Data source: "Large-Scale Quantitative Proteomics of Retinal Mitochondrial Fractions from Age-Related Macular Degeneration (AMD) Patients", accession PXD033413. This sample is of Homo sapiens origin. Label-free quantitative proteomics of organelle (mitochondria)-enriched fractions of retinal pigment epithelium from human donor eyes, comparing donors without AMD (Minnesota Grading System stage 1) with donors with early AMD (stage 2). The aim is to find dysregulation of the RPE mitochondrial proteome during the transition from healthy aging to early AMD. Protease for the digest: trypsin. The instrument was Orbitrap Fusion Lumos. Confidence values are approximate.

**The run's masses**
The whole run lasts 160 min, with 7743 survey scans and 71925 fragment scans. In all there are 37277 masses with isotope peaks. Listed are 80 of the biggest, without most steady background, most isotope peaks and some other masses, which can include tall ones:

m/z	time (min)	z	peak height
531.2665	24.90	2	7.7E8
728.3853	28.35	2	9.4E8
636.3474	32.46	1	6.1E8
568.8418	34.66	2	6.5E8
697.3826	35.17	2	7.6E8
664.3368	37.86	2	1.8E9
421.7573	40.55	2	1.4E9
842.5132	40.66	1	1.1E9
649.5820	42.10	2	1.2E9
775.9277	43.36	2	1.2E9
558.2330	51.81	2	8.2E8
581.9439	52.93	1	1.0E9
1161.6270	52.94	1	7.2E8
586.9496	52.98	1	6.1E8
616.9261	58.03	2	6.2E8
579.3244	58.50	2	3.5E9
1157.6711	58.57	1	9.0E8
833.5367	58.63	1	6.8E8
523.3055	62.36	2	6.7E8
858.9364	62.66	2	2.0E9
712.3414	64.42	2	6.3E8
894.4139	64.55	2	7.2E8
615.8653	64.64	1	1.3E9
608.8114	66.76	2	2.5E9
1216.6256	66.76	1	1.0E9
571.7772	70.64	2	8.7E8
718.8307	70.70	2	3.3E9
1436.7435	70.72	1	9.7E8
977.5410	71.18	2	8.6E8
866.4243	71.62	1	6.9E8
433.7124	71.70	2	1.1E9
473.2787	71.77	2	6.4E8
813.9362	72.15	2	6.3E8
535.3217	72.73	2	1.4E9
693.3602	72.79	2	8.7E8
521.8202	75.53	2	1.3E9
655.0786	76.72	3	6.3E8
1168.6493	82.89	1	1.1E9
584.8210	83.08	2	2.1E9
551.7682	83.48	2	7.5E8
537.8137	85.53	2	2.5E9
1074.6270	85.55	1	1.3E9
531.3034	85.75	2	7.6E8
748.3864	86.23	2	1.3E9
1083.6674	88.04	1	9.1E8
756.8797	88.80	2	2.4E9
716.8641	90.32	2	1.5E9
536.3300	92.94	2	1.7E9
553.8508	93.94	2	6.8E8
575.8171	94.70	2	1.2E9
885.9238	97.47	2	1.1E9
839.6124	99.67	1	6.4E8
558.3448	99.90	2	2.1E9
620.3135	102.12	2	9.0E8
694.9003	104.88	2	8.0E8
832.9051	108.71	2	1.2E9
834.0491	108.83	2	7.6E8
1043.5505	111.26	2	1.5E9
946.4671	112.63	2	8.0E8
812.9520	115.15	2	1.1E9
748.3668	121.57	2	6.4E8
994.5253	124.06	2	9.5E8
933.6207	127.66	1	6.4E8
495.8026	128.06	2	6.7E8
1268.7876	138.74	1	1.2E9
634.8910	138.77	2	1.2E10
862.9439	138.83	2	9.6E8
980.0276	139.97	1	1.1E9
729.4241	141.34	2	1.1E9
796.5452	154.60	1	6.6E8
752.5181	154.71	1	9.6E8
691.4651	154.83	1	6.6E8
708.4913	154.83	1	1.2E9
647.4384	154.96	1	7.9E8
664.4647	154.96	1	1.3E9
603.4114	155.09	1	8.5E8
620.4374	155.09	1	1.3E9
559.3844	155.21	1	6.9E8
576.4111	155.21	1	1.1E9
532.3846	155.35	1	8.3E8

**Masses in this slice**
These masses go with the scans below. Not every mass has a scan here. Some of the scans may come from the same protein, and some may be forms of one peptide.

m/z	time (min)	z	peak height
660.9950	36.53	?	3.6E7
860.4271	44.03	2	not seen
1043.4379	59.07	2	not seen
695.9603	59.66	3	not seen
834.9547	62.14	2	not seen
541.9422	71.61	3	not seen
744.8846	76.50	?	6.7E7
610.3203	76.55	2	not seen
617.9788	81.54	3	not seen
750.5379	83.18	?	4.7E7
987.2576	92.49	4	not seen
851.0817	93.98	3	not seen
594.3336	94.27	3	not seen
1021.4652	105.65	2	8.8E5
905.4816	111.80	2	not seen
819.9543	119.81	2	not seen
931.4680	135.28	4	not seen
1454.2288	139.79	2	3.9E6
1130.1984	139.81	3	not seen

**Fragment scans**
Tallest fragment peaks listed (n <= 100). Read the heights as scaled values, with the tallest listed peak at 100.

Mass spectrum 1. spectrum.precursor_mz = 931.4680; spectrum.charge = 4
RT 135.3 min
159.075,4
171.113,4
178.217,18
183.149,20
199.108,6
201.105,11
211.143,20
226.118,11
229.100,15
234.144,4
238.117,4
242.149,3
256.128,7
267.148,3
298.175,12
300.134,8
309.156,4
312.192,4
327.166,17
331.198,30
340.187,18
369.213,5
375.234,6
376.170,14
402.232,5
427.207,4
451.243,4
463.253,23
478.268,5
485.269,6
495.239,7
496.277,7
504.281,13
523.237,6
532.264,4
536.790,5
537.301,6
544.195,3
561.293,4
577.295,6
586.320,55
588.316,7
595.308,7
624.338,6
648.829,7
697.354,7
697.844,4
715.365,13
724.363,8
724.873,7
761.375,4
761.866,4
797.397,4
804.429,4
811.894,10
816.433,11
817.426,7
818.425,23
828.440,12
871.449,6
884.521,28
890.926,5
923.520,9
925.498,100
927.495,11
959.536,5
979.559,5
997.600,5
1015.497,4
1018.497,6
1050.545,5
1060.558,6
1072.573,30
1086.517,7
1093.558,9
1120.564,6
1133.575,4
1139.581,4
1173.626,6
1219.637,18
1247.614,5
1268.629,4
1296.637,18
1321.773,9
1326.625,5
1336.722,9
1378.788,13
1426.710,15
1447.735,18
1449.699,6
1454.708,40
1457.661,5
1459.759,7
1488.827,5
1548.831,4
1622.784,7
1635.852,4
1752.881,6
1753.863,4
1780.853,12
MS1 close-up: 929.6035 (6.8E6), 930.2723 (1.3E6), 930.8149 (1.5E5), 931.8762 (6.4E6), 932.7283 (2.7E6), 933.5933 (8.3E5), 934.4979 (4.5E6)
Peaks accounted for: y2 +SK 234.144, y3 +P 331.198, y4 +A 402.232, y6 +PS 586.320, y7 +E 715.365, y8 +L 828.440, y9 +P 925.498, y9²⁺ 463.253, y10 +F 1072.573, y10²⁺ 536.790, y11 +F 1219.637, y13 +PM 1447.735, y13²⁺ 724.363, b2 +SA 159.075, b3 +P 256.128, b4 +L 369.213, b7 +YQR 816.433, b10 +PGY 1133.575, b11 +Y 1296.637, b11²⁺ 648.829, b13 +SA 1454.708, b16 +PQT 1780.853, b16²⁺ 890.926, y7-H2O 697.354, b3-H2O 238.117, a13 1426.710, a16 1752.881, internal TP-CO 171.113, internal PL-CO 183.149, internal TP 199.108, internal PM-CO 201.105, internal PL 211.143, internal PQ 226.118, internal PM 229.100, internal PLS 298.175, internal PQT-H2O 309.156, internal TPL 312.192, internal PQT 327.166, internal PLE 340.187, internal PMF 376.170, internal PLSPT 496.277, internal PMFF 523.237, internal PQTPL 537.301, internal PLEPSA 595.308, internal PQTPLS 624.338
Call: SAPLYQRPGYYSAPQTPLSPTPMFFPLEPSAPSK (confidence 99%)
Protein: Bestrophin-1 (BEST1, O76090)
Probably mixed in: KEGGLGPLNIPLLADVTR, 2+, precursor 932.04. Ions: y3 375.234, b5 485.269, y8 884.521, b10 979.559, y9 997.600

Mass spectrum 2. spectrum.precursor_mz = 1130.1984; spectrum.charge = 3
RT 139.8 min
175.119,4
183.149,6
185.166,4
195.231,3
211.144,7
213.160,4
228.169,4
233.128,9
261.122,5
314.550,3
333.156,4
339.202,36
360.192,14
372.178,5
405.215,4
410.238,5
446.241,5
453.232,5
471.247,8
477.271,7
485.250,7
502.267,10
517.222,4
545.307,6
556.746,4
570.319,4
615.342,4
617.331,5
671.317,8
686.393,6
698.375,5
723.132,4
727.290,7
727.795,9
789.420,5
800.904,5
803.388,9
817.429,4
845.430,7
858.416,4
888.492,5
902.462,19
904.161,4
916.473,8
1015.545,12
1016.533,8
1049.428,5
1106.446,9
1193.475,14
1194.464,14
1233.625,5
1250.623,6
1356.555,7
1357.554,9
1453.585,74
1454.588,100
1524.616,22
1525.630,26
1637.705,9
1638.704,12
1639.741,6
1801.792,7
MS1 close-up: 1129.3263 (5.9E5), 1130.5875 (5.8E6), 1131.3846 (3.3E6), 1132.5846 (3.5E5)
Peaks accounted for: y1 +R 175.119, y3 +YF 485.250, y5 +GE 671.317, y8 +C(cam)SM 1049.428, y9 +G 1106.446, y10 +S 1193.475, y11 +Y 1356.555, y12 +P 1453.585, y12²⁺ 727.290, y13 +A 1524.616, y14 +L 1637.705, b4 477.271, b13 1250.623, b3-H2O 360.192, b8-H2O 817.429, b9-H2O 888.492, internal PLQ 339.202, internal LQY 405.215, internal APLQ 410.238, internal PLQY 502.267, y12²⁺ M+1 727.795, y11 M+1 1357.554, y12 M+1 1454.588, y13 M+1 1525.630, y14 M+1 1638.704
Call: YTIVVSATASDAAPLQYLAPYSGC(cam)SMGEYFR (confidence 90%)
Protein: ATP synthase F(1) complex subunit alpha, mitochondrial (ATP5F1A, P25705)

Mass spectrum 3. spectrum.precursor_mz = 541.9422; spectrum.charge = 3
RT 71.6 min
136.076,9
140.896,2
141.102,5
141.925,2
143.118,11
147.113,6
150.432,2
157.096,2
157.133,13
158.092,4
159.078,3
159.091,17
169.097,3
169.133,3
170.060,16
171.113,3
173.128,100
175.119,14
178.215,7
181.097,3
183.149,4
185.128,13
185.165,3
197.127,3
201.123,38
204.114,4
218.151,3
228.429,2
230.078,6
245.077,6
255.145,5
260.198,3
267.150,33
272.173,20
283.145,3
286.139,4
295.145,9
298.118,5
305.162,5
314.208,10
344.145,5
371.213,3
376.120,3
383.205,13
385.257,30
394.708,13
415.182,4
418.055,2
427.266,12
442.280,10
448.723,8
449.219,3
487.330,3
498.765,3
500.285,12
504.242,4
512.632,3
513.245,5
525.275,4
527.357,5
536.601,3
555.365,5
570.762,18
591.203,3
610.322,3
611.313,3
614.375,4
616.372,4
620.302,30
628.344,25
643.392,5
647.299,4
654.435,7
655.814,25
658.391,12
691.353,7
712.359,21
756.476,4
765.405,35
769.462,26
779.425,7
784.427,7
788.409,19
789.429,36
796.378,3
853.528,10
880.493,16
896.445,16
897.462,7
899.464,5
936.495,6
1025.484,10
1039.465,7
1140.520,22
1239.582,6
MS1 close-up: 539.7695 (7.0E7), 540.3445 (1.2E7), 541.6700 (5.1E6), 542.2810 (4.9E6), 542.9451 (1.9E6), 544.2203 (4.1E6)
Peaks accounted for: y1 +R 175.119, y2 +P 272.173, y3 +L 385.257, y4 +D 500.285, y5 +Q 628.344, y6 +H 765.405, y6²⁺ 383.205, y7 +M 896.445, y7²⁺ 448.723, y8 +E 1025.484, y8²⁺ 513.245, y9 +D 1140.520, y9²⁺ 570.762, y10²⁺ +V 620.302, y11²⁺ +A 655.814, y12²⁺ +L 712.359, b2 +SL 201.123, b3 +L 314.208, b11 1239.582, y1-NH3 158.092, y2-NH3 255.145, y5-H2O 610.322, y5-NH3 611.313, y8-H2O²⁺ 504.242, y11-NH3²⁺ 647.299, a2 173.128, internal AV-CO 143.118, internal LA-CO 157.133, internal AV 171.113, internal LA 185.128, internal DE 245.077, internal AVD 286.139, internal VDE 344.145, internal DEM 376.120, internal AVDE 415.182
Call: SLLAVDEMHQDLPR (confidence 99%)
Protein: Bestrophin-1 (BEST1, O76090)

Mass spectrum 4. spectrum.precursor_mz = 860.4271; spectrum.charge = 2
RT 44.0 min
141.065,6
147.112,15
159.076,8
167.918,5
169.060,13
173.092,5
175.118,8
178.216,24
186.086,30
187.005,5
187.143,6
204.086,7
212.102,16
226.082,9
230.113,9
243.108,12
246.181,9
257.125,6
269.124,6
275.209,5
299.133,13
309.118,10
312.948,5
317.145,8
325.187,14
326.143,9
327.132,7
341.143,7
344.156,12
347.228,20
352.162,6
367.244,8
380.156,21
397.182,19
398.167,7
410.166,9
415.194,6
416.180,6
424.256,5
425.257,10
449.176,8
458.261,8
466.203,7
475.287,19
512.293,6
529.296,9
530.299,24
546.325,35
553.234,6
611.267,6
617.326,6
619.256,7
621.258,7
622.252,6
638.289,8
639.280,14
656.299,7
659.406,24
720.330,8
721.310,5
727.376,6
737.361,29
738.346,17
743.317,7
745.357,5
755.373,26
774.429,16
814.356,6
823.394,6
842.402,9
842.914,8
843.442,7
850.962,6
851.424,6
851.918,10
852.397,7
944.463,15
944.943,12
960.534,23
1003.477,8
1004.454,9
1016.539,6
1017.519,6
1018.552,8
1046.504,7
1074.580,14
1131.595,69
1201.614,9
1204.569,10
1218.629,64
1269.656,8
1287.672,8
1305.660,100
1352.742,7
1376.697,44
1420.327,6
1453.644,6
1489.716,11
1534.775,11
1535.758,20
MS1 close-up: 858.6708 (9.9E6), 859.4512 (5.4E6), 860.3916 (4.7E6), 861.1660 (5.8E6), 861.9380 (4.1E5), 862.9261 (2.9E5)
Peaks accounted for: y1 +K 147.112, y2 +V 246.181, y3 +T 347.228, y4 +Q 475.287, y5 +A 546.325, y6 +L 659.406, y7 +D 774.429, y9 +VS 960.534, y10 +N 1074.580, y11 +G 1131.595, y12 +S 1218.629, y13 +S 1305.660, y14 +A 1376.697, y16 +GT 1534.775, b2 +GQ 186.086, b3 +G 243.108, b4 +T 344.156, b5 +A 415.194, y4-NH3 458.261, y5-NH3 529.296, y12-NH3 1201.614, b2-NH3 169.060, b3-NH3 226.082, b4-H2O 326.143, b4-NH3 327.132, b5-H2O 397.182, b5-NH3 398.167, prec-H2O²⁺ 851.424, prec-NH3²⁺ 851.918, internal GT-H2O 141.065, internal GT 159.076, internal TA 173.092, internal QT-H2O 212.102, internal QT 230.113, internal GTAS 317.145
Call: GQGTASSGNVSDLAQTVK (confidence 99%)
Protein: Adenylate cyclase type 9 (ADCY9, O60503)

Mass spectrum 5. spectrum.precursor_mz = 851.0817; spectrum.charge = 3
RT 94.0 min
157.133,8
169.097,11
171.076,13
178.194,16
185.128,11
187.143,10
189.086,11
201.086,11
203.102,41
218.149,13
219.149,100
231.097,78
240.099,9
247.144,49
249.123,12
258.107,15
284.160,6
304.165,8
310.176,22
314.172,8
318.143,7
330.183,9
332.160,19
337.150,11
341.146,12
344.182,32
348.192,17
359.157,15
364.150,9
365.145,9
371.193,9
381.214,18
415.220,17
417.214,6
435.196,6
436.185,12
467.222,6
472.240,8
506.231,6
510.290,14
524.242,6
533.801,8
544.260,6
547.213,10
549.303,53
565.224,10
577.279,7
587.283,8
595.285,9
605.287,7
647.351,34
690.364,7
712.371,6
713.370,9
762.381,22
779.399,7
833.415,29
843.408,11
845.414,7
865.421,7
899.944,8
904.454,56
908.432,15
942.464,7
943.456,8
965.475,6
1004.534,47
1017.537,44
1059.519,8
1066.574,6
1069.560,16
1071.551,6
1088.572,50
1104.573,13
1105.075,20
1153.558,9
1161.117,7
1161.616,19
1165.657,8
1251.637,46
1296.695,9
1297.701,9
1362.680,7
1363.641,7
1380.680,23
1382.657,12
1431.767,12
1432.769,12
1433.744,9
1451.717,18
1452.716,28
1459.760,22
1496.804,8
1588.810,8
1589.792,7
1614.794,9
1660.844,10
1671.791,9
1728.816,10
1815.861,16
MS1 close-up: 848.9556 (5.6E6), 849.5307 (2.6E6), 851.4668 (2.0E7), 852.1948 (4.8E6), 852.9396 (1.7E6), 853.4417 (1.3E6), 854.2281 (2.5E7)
Peaks accounted for: y2 +YK 310.176, y4 +TV 510.290, y5 +H 647.351, y6 +D 762.381, y7 +A 833.415, y7²⁺ 417.214, y8 +A 904.454, y9 +L 1017.537, y10 +A 1088.572, y11 +Y 1251.637, y12 +E 1380.680, y13 +A 1451.717, y14 +Y 1614.794, y15 +G 1671.791, y16 +G 1728.816, y17 +S 1815.861, y17²⁺ 908.432, b2 +VF 247.144, b3 +T 348.192, y10-NH3 1071.551, y12-H2O 1362.680, y12-NH3 1363.641, b3-H2O 330.183, b6-H2O 605.287, b12-H2O 1153.558, a2 219.149, prec-NH3³⁺ 845.414, internal AL-CO 157.133, internal TS-H2O 171.076, internal AL 185.128, internal TS 189.086, internal AE 201.086, internal FT 249.123, internal AAD 258.107, internal YAE 364.150, internal SGGY 365.145, internal LAAD 371.193, y13 M+1 1452.716
Call: VFTSSTISGGYAEYALAADHTVYK (confidence 99%)
Protein: Quinone oxidoreductase (CRYZ, Q08257)

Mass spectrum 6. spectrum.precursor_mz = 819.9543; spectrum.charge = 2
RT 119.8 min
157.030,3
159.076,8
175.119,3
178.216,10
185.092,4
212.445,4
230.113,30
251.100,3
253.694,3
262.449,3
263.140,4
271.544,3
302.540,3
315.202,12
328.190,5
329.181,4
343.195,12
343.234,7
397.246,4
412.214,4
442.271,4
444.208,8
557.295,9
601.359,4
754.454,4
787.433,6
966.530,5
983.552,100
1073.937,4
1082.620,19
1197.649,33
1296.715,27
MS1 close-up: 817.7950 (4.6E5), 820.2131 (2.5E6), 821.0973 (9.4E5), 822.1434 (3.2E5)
Peaks accounted for: y1 +R 175.119, y5 601.359, y7 +GE 787.433, y9 +PV 983.552, y10 +V 1082.620, y11 +D 1197.649, y12 +V 1296.715, b2 +TG 159.076, b3 +A 230.113, b4 +I 343.195, b5 +V 442.271, b6 +D 557.295, y9-NH3 966.530, a4 315.202
Call: TGAIVDVPVGEE(me)LLGR (confidence 70%) or TGAIVDVPVGE(me)ELLGR (confidence 15%)
Protein: ATP synthase F(1) complex subunit alpha, mitochondrial (ATP5F1A, P25705)

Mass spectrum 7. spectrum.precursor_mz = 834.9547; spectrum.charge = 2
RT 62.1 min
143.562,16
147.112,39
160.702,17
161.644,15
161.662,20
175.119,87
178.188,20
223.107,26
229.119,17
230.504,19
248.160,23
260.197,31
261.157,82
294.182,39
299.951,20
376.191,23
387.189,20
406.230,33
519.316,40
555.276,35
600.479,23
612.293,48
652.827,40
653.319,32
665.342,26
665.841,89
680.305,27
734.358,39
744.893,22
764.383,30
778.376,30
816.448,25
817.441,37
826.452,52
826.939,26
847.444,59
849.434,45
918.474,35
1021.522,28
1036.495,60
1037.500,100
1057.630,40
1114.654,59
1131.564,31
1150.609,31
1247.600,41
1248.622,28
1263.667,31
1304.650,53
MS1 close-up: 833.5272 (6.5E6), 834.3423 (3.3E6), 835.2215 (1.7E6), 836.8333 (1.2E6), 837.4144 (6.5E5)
Peaks accounted for: y1 +K 147.112, y2 +T 248.160, y4 +GT 406.230, y5 +I 519.316, y11 1057.630, y12 +G 1114.654, b5 555.276, b6 +G 612.293, b12 1150.609, b13 +I 1263.667, prec-NH3²⁺ 826.452
Call: VGFNHGPLTAGVIGTTK (confidence 90%)
Protein: Adenylate cyclase type 9 (ADCY9, O60503)

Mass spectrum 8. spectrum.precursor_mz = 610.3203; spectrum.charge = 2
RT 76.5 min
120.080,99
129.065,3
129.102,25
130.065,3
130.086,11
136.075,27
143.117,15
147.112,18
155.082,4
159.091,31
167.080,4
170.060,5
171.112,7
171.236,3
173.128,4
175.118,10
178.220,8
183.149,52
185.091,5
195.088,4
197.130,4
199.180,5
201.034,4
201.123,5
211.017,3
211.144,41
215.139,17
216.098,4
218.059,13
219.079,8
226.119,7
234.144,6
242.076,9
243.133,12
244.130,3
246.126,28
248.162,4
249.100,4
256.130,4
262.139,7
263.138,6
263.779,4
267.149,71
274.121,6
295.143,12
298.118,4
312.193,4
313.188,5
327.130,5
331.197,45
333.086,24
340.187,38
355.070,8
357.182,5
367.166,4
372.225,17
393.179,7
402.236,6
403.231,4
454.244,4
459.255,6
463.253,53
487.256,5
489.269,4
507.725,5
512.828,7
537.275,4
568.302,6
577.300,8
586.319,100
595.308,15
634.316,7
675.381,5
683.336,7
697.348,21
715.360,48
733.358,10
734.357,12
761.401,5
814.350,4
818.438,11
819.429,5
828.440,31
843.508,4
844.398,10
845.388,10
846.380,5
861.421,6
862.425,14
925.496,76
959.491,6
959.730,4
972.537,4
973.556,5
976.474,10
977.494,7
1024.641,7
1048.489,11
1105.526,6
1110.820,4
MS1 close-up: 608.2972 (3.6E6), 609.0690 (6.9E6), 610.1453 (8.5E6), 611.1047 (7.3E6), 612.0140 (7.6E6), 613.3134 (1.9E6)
Compared with scan 1, this peptide measures about 2503.22 Da lighter. The peaks in common include scan 1's y2, y3, y4, y6, y7, y8, y9 and y9²⁺.
Peaks accounted for: y1 +K 147.112, y2 +S 234.144, y3 +P 331.197, y4 +A 402.236, y5 +S 489.269, y6 +P 586.319, y7 +E 715.360, y8 +L 828.440, y9 +P 925.496, y9²⁺ 463.253, b2 +FF 295.143, b5 +PLE 634.316, y1-H2O 129.102, y1-NH3 130.086, y3-H2O 313.188, y6-H2O 568.302, y7-H2O 697.348, y9-H2O²⁺ 454.244, a2 267.149, internal PS-H2O 167.080, internal PL-CO 183.149, internal PS 185.091, internal PL 211.144, internal LE-CO 215.139, internal LE 243.133, internal PSA 256.130, internal PLE 340.187, internal FPLE 487.256, internal PLEPSA 595.308, F immonium 120.080
Call: FFPLEPSAPSK (confidence 99%)
Protein: Bestrophin-1 (BEST1, O76090)

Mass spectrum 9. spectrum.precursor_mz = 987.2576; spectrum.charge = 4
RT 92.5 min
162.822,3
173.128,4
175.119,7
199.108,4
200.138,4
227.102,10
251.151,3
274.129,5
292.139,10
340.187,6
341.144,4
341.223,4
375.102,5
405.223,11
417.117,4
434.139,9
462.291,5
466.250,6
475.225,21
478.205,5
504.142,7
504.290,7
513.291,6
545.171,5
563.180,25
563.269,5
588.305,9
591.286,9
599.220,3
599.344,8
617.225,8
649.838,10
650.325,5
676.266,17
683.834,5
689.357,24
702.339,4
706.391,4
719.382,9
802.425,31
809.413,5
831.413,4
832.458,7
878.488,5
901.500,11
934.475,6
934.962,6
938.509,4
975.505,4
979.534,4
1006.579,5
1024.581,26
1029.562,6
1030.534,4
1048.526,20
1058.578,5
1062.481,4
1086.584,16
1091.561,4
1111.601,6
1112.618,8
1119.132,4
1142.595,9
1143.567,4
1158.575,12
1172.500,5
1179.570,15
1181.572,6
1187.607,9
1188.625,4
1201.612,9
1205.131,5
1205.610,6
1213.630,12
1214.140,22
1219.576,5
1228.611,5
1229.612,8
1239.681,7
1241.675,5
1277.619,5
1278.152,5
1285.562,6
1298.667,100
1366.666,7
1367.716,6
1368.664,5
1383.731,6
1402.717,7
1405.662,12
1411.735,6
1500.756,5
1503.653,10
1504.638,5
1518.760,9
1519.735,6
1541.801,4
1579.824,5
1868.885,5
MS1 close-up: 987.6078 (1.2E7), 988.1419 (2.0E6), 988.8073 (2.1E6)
Peaks accounted for: y4 462.291, y5 +H 599.344, y9 1024.581, y10 +S 1111.601, y11 +Q 1239.681, y21²⁺ 1213.630, y21³⁺ 809.413, b6 719.382, b7 +L 832.458, b9 +TD 1048.526, b10 +M 1179.570, b12 +PE 1405.662, b13 +I 1518.760, y7-NH3²⁺ 405.223, y9-H2O 1006.579, y21-NH3²⁺ 1205.131, b5-NH3 588.305, b6-NH3 702.339, b9-H2O 1030.534, b13-H2O 1500.756, internal PEI 340.187, internal PEN 341.144, internal PENH 478.205, internal PENHL 591.286, y21²⁺ M+1 1214.140
Call: KTVEFNLTDMPEIPENHLKEPLEQSPTNIHTTLK selected as M+2 (confidence 85%)
Protein: Bestrophin-1 (BEST1, O76090)

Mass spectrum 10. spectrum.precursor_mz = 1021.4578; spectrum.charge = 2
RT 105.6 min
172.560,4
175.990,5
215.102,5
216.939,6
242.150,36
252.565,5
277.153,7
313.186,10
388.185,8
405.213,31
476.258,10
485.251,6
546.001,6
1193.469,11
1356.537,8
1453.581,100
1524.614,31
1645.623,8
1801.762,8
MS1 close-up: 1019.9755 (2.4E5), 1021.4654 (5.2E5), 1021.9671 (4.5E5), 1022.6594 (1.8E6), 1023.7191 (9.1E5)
Compared with scan 2, this peptide measures about 1346.67 Da lighter. Shared peaks include that scan's y3, y10, y11, y12 and y13.
Peaks accounted for: y3 +YFR 485.251, y10 1193.469, y11 +Y 1356.537, y12 +P 1453.581, y13 +A 1524.614, b2 +LQ 242.150, b3 +Y 405.213, b3-NH3 388.185, internal YL 277.153
Call: LQYLAPYSGC(cam)SMGEYFR (confidence 90%)
Protein: ATP synthase F(1) complex subunit alpha, mitochondrial (ATP5F1A, P25705)

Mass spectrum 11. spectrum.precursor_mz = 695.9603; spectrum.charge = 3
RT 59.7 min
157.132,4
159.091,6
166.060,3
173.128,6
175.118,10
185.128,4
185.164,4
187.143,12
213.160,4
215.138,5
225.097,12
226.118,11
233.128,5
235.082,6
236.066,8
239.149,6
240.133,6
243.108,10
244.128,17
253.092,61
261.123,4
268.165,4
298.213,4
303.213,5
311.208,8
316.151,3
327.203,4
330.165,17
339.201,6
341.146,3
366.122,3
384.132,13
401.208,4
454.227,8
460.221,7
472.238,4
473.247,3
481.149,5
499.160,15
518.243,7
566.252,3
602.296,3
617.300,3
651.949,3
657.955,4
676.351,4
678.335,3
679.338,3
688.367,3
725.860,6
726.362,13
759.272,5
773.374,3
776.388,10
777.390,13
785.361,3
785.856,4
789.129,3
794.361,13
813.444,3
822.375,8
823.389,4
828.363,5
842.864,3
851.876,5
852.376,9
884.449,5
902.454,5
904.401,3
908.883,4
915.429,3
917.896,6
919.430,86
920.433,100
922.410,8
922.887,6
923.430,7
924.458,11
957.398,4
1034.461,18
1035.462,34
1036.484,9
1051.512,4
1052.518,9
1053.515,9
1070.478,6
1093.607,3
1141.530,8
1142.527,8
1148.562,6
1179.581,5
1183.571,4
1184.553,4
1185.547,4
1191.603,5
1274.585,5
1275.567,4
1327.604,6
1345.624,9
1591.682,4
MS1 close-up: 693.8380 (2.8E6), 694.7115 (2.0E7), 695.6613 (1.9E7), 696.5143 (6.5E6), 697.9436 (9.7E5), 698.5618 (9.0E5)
Peaks accounted for: y2 +HS 243.108, y7 828.363, y8 +E 957.398, y9 +L 1070.478, y10 +A 1141.530, y11 +W 1327.604, y13²⁺ +PY 794.361, y14²⁺ +D 851.876, b2 +DH 253.092, b3 +M 384.132, b4 +D 499.160, b6 +PY 759.272, y13-H2O²⁺ 785.361, y13-NH3²⁺ 785.856, y14-H2O²⁺ 842.864, y15-NH3²⁺ 908.883, b2-H2O 235.082, b3-H2O 366.122, b4-H2O 481.149, a2 225.097, W immonium 159.091, y14²⁺ M+1 852.376, y10 M+1 1142.527
Call: DHMDPYWALENRDEAHS (confidence 99%)
Protein: Bestrophin-1 (BEST1, O76090)

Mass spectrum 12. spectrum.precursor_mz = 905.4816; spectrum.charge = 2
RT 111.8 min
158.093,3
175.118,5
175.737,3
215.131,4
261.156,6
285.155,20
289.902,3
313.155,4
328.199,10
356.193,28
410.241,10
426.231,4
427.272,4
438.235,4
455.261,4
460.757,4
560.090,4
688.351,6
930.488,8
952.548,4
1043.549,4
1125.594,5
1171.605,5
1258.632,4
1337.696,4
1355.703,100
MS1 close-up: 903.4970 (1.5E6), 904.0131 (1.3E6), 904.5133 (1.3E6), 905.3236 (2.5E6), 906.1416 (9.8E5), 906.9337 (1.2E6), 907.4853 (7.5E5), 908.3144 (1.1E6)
Peaks accounted for: y2 +NK 261.156, y4 +PP 455.261, y10 1043.549, b13 1355.703, y4-NH3 438.235, b13-H2O 1337.696
Call: RTLSDPPSPLPHGPPNK (confidence 45%) or SRPLANGHPILNNNHR (confidence 15%)
Protein: Arf-GAP with SH3 domain, ANK repeat and PH domain-containing protein 1 (ASAP1, Q9ULH1), if the peptide is right

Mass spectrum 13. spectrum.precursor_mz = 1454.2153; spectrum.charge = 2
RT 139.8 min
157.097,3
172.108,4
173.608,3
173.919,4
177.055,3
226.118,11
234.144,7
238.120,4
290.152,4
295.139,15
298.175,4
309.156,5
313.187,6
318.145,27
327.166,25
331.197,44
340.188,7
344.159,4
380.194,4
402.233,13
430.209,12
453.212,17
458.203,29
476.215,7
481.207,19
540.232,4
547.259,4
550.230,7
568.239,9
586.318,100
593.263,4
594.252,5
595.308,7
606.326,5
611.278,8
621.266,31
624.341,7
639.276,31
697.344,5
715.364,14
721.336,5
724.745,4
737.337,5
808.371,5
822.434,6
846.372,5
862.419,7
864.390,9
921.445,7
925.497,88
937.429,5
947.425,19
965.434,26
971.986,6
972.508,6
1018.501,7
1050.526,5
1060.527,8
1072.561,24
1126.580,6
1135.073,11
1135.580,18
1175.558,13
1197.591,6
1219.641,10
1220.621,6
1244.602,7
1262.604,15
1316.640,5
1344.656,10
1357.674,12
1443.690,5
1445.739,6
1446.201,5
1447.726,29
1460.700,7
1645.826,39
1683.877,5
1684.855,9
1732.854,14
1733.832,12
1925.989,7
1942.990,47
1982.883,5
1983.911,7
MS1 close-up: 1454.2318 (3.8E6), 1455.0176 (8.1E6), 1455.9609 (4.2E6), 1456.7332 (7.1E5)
Compared with scan 1, the neutral mass is about 815.43 Da lighter. Recurring here: scan 1's y3, y4, y6, y7, y9, y10, y11 and y13. Moved by the same mass: scan 1's b10 to 318.145 (b3 here), b11 to 481.207 (b4 here), b13 to 639.276 (b6 here), b16 to 965.434 (b9 here).
Peaks accounted for: y2 +SK 234.144, y3 +P 331.197, y4 +A 402.233, y6 +PS 586.318, y7 +E 715.364, y9 +PL 925.497, y10 +F 1072.561, y11 +F 1219.641, y13 +PM 1447.726, y15 +PT 1645.826, y16 +S 1732.854, y18 +PL 1942.990, y21²⁺ +PQT 1135.073, b3 +PGY 318.145, b4 +Y 481.207, b5 +S 568.239, b6 +A 639.276, b8 +PQ 864.390, b9 +T 965.434, b12 +PLS 1262.604, b14 +PT 1460.700, y3-H2O 313.187, y7-H2O 697.344, b5-H2O 550.230, b6-H2O 621.266, b8-H2O 846.372, b9-H2O 947.425, b12-H2O 1244.602, a3 290.152, a4 453.212, a6 611.278, internal PQ 226.118, internal PLS 298.175, internal PQT-H2O 309.156, internal PQT 327.166, internal PLE 340.188, internal PLEPSA 595.308, internal PTPMFF 721.336, y21²⁺ M+1 1135.580
Call: PGYYSAPQTPLSPTPMFFPLEPSAPSK (confidence 99%)
Protein: Bestrophin-1 (BEST1, O76090)

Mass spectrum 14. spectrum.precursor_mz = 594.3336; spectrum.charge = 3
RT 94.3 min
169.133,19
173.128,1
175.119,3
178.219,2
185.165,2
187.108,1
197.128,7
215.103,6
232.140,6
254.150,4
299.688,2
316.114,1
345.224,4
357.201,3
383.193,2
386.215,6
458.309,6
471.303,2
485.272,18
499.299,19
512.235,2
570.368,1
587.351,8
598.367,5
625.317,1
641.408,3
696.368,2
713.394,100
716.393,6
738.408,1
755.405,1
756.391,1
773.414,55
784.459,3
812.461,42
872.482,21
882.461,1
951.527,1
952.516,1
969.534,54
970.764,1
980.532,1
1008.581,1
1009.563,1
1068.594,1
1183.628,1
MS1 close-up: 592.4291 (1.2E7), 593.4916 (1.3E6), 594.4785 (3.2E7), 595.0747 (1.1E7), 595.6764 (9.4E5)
Peaks accounted for: y1 +R 175.119, y2 +G 232.140, y3 +L 345.224, y4 +L 458.309, y5 +E 587.351, y6 +E 716.393, y7 +G 773.414, y8 +V 872.482, y9 +P 969.534, y9²⁺ 485.272, y11 +DV 1183.628, b4 386.215, b5 +I 499.299, b6 +V 598.367, b6²⁺ 299.688, b7 +D 713.394, b7²⁺ 357.201, b8 +V 812.461, b10 +PV 1008.581, y7-H2O 755.405, y7-NH3 756.391, y9-H2O 951.527, y9-NH3 952.516, b7-NH3 696.368, a5 471.303, a6 570.368, internal VP-CO 169.133, internal VD-CO 187.108, internal VP 197.128, internal VD 215.103, internal PVG 254.150, internal GEE 316.114, internal PVGE 383.193, internal PVGEE 512.235, internal PVGEEL 625.317
Call: RTGAIVDVPVGEELLGR (confidence 99%)
Protein: ATP synthase F(1) complex subunit alpha, mitochondrial (ATP5F1A, P25705)

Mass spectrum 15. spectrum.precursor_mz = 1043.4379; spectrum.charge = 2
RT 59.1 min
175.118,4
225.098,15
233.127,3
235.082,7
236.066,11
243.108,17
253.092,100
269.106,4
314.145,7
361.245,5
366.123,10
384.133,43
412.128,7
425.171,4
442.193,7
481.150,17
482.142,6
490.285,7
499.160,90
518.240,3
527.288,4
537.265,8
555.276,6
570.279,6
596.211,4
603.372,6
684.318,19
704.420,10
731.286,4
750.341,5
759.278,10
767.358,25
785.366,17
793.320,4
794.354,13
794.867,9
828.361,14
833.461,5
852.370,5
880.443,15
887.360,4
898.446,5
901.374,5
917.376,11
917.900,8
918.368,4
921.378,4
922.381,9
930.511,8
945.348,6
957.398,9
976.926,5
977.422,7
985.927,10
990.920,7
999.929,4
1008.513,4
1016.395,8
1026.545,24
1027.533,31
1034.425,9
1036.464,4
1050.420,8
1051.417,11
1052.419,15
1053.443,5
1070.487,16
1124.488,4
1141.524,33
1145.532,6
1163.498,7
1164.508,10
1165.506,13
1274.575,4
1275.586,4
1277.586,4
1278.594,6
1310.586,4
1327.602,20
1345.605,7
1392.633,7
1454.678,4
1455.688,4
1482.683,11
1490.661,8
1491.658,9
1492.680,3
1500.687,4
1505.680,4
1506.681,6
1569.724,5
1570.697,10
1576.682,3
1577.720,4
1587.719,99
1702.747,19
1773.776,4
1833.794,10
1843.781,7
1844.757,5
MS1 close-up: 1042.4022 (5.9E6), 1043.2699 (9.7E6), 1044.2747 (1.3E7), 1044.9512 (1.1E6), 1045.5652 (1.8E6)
The same neutral mass as scan 11, in a different charge state. Recurring here: scan 11's b6, y2, y7, y8, y9, y10, y11 and y13²⁺.
Peaks accounted for: y2 +HS 243.108, y3 +A 314.145, y7 828.361, y8 +E 957.398, y9 +L 1070.487, y10 +A 1141.524, y11 +W 1327.602, y12 +Y 1490.661, y13 +P 1587.719, y13²⁺ 794.354, y14 +D 1702.747, y15 +M 1833.794, y16²⁺ +H 985.927, b2 +DH 253.092, b3 +M 384.133, b4 +D 499.160, b5 +P 596.211, b6 +Y 759.278, b7 +W 945.348, b8 +A 1016.395, b15 1843.781, b15²⁺ 922.381, b16²⁺ +H 990.920, y4-H2O 425.171, y10-NH3 1124.488, y11-NH3 1310.586, y13-H2O 1569.724, y13-NH3 1570.697, y13-H2O²⁺ 785.366, y16-H2O²⁺ 976.926, y16-NH3²⁺ 977.422, b2-H2O 235.082, b3-H2O 366.123, b4-H2O 481.150, a2 225.098, a6 731.286, prec-H2O²⁺ 1034.425, internal HM 269.106, internal PYWA 518.240, y12 M+1 1491.658
Call: DHMDPYWALENRDEAHS (confidence 99%)
Protein: Bestrophin-1 (BEST1, O76090)

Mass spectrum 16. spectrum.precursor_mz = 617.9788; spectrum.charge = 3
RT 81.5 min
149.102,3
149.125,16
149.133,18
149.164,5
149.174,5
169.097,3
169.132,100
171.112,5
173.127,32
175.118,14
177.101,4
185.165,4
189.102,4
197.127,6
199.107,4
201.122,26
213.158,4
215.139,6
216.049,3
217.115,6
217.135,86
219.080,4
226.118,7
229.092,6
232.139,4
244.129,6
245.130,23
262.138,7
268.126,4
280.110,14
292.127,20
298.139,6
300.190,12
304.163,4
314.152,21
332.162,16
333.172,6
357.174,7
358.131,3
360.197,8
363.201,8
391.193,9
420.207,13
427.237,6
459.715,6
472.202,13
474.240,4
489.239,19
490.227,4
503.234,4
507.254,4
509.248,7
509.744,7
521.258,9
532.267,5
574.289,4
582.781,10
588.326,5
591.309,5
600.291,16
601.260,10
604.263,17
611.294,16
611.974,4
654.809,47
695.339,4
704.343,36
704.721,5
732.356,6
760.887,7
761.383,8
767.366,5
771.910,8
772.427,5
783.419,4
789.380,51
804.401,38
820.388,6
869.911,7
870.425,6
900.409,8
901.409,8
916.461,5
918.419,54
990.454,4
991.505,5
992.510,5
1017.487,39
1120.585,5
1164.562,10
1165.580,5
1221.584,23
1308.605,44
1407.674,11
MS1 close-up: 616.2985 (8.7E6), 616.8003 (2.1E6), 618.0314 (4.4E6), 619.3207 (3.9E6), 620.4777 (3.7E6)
Peaks accounted for: y1 +R 175.118, y2 +G 232.139, y3 +Q 360.197, y4 +E 489.239, y5 +D 604.263, y6 +K 732.356, y7 +G 789.380, y8 +E 918.419, y8²⁺ 459.715, y9 +V 1017.487, y9²⁺ 509.248, y10 +F 1164.562, y10²⁺ 582.781, y11 +G 1221.584, y11²⁺ 611.294, y12 +S 1308.605, y12²⁺ 654.809, y13 +V 1407.674, y13²⁺ 704.343, y14²⁺ +L 760.887, y15²⁺ +S 804.401, y16²⁺ +M 869.911, b2 +LM 245.130, b3 +S 332.162, y8-H2O 900.409, y13-H2O²⁺ 695.339, b3-H2O 314.152, b4-H2O 427.237, a2 217.135, a3 304.163, prec-H2O³⁺ 611.974, internal SL-CO 173.127, internal LV-CO 185.165, internal SL 201.122, internal LV 213.158, internal MS 219.080, internal KD 244.129, internal SGF 292.127, internal SLV 300.190, internal VSGF 391.193, y14²⁺ M+1 761.383, y8-H2O M+1 901.409
Call: LMSLVSGFVEGKDEQGR (confidence 99%)
Protein: Bestrophin-1 (BEST1, O76090)

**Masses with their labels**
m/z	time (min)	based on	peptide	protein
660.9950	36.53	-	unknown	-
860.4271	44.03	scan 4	GQGTASSGNVSDLAQTVK	ADCY9
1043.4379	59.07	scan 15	DHMDPYWALENRDEAHS	BEST1
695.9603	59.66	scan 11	DHMDPYWALENRDEAHS	BEST1
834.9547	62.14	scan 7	VGFNHGPLTAGVIGTTK	ADCY9
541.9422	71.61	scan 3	SLLAVDEMHQDLPR	BEST1
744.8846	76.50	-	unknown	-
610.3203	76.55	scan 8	FFPLEPSAPSK	BEST1
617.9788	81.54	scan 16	LMSLVSGFVEGKDEQGR	BEST1
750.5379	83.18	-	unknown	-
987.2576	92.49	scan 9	KTVEFNLTDMPEIPENHLKEPLEQSPTNIHTTLK selected as M+2	BEST1
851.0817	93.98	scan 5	VFTSSTISGGYAEYALAADHTVYK	CRYZ
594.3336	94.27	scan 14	RTGAIVDVPVGEELLGR	ATP5F1A
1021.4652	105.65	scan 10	LQYLAPYSGC(cam)SMGEYFR	ATP5F1A
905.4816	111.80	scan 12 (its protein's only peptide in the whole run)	RTLSDPPSPLPHGPPNK (only a guess)	ASAP1, if the peptide is right (rests on one peptide)
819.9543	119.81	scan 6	TGAIVDVPVGEE(me)LLGR (site uncertain)	ATP5F1A
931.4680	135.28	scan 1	SAPLYQRPGYYSAPQTPLSPTPMFFPLEPSAPSK	BEST1
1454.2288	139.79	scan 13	PGYYSAPQTPLSPTPMFFPLEPSAPSK	BEST1
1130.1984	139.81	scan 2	YTIVVSATASDAAPLQYLAPYSGC(cam)SMGEYFR	ATP5F1A

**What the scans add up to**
- Scans 1, 3, 8, 9, 11, 13, 15 and 16: 7 peptides of Bestrophin-1 (BEST1, O76090). These scans cover residues 106-122, 318-331, 455-488 and 535-585 of its 585 residues.
- Scans 2, 6, 10 and 14: 4 peptides of ATP synthase F(1) complex subunit alpha, mitochondrial (ATP5F1A, P25705). These scans cover residues 133-149 and 271-301 of its 553 residues.
- Scans 4 and 7: 2 peptides of Adenylate cyclase type 9 (ADCY9, O60503). These scans cover residues 605-622 and 1165-1181 of its 1353 residues.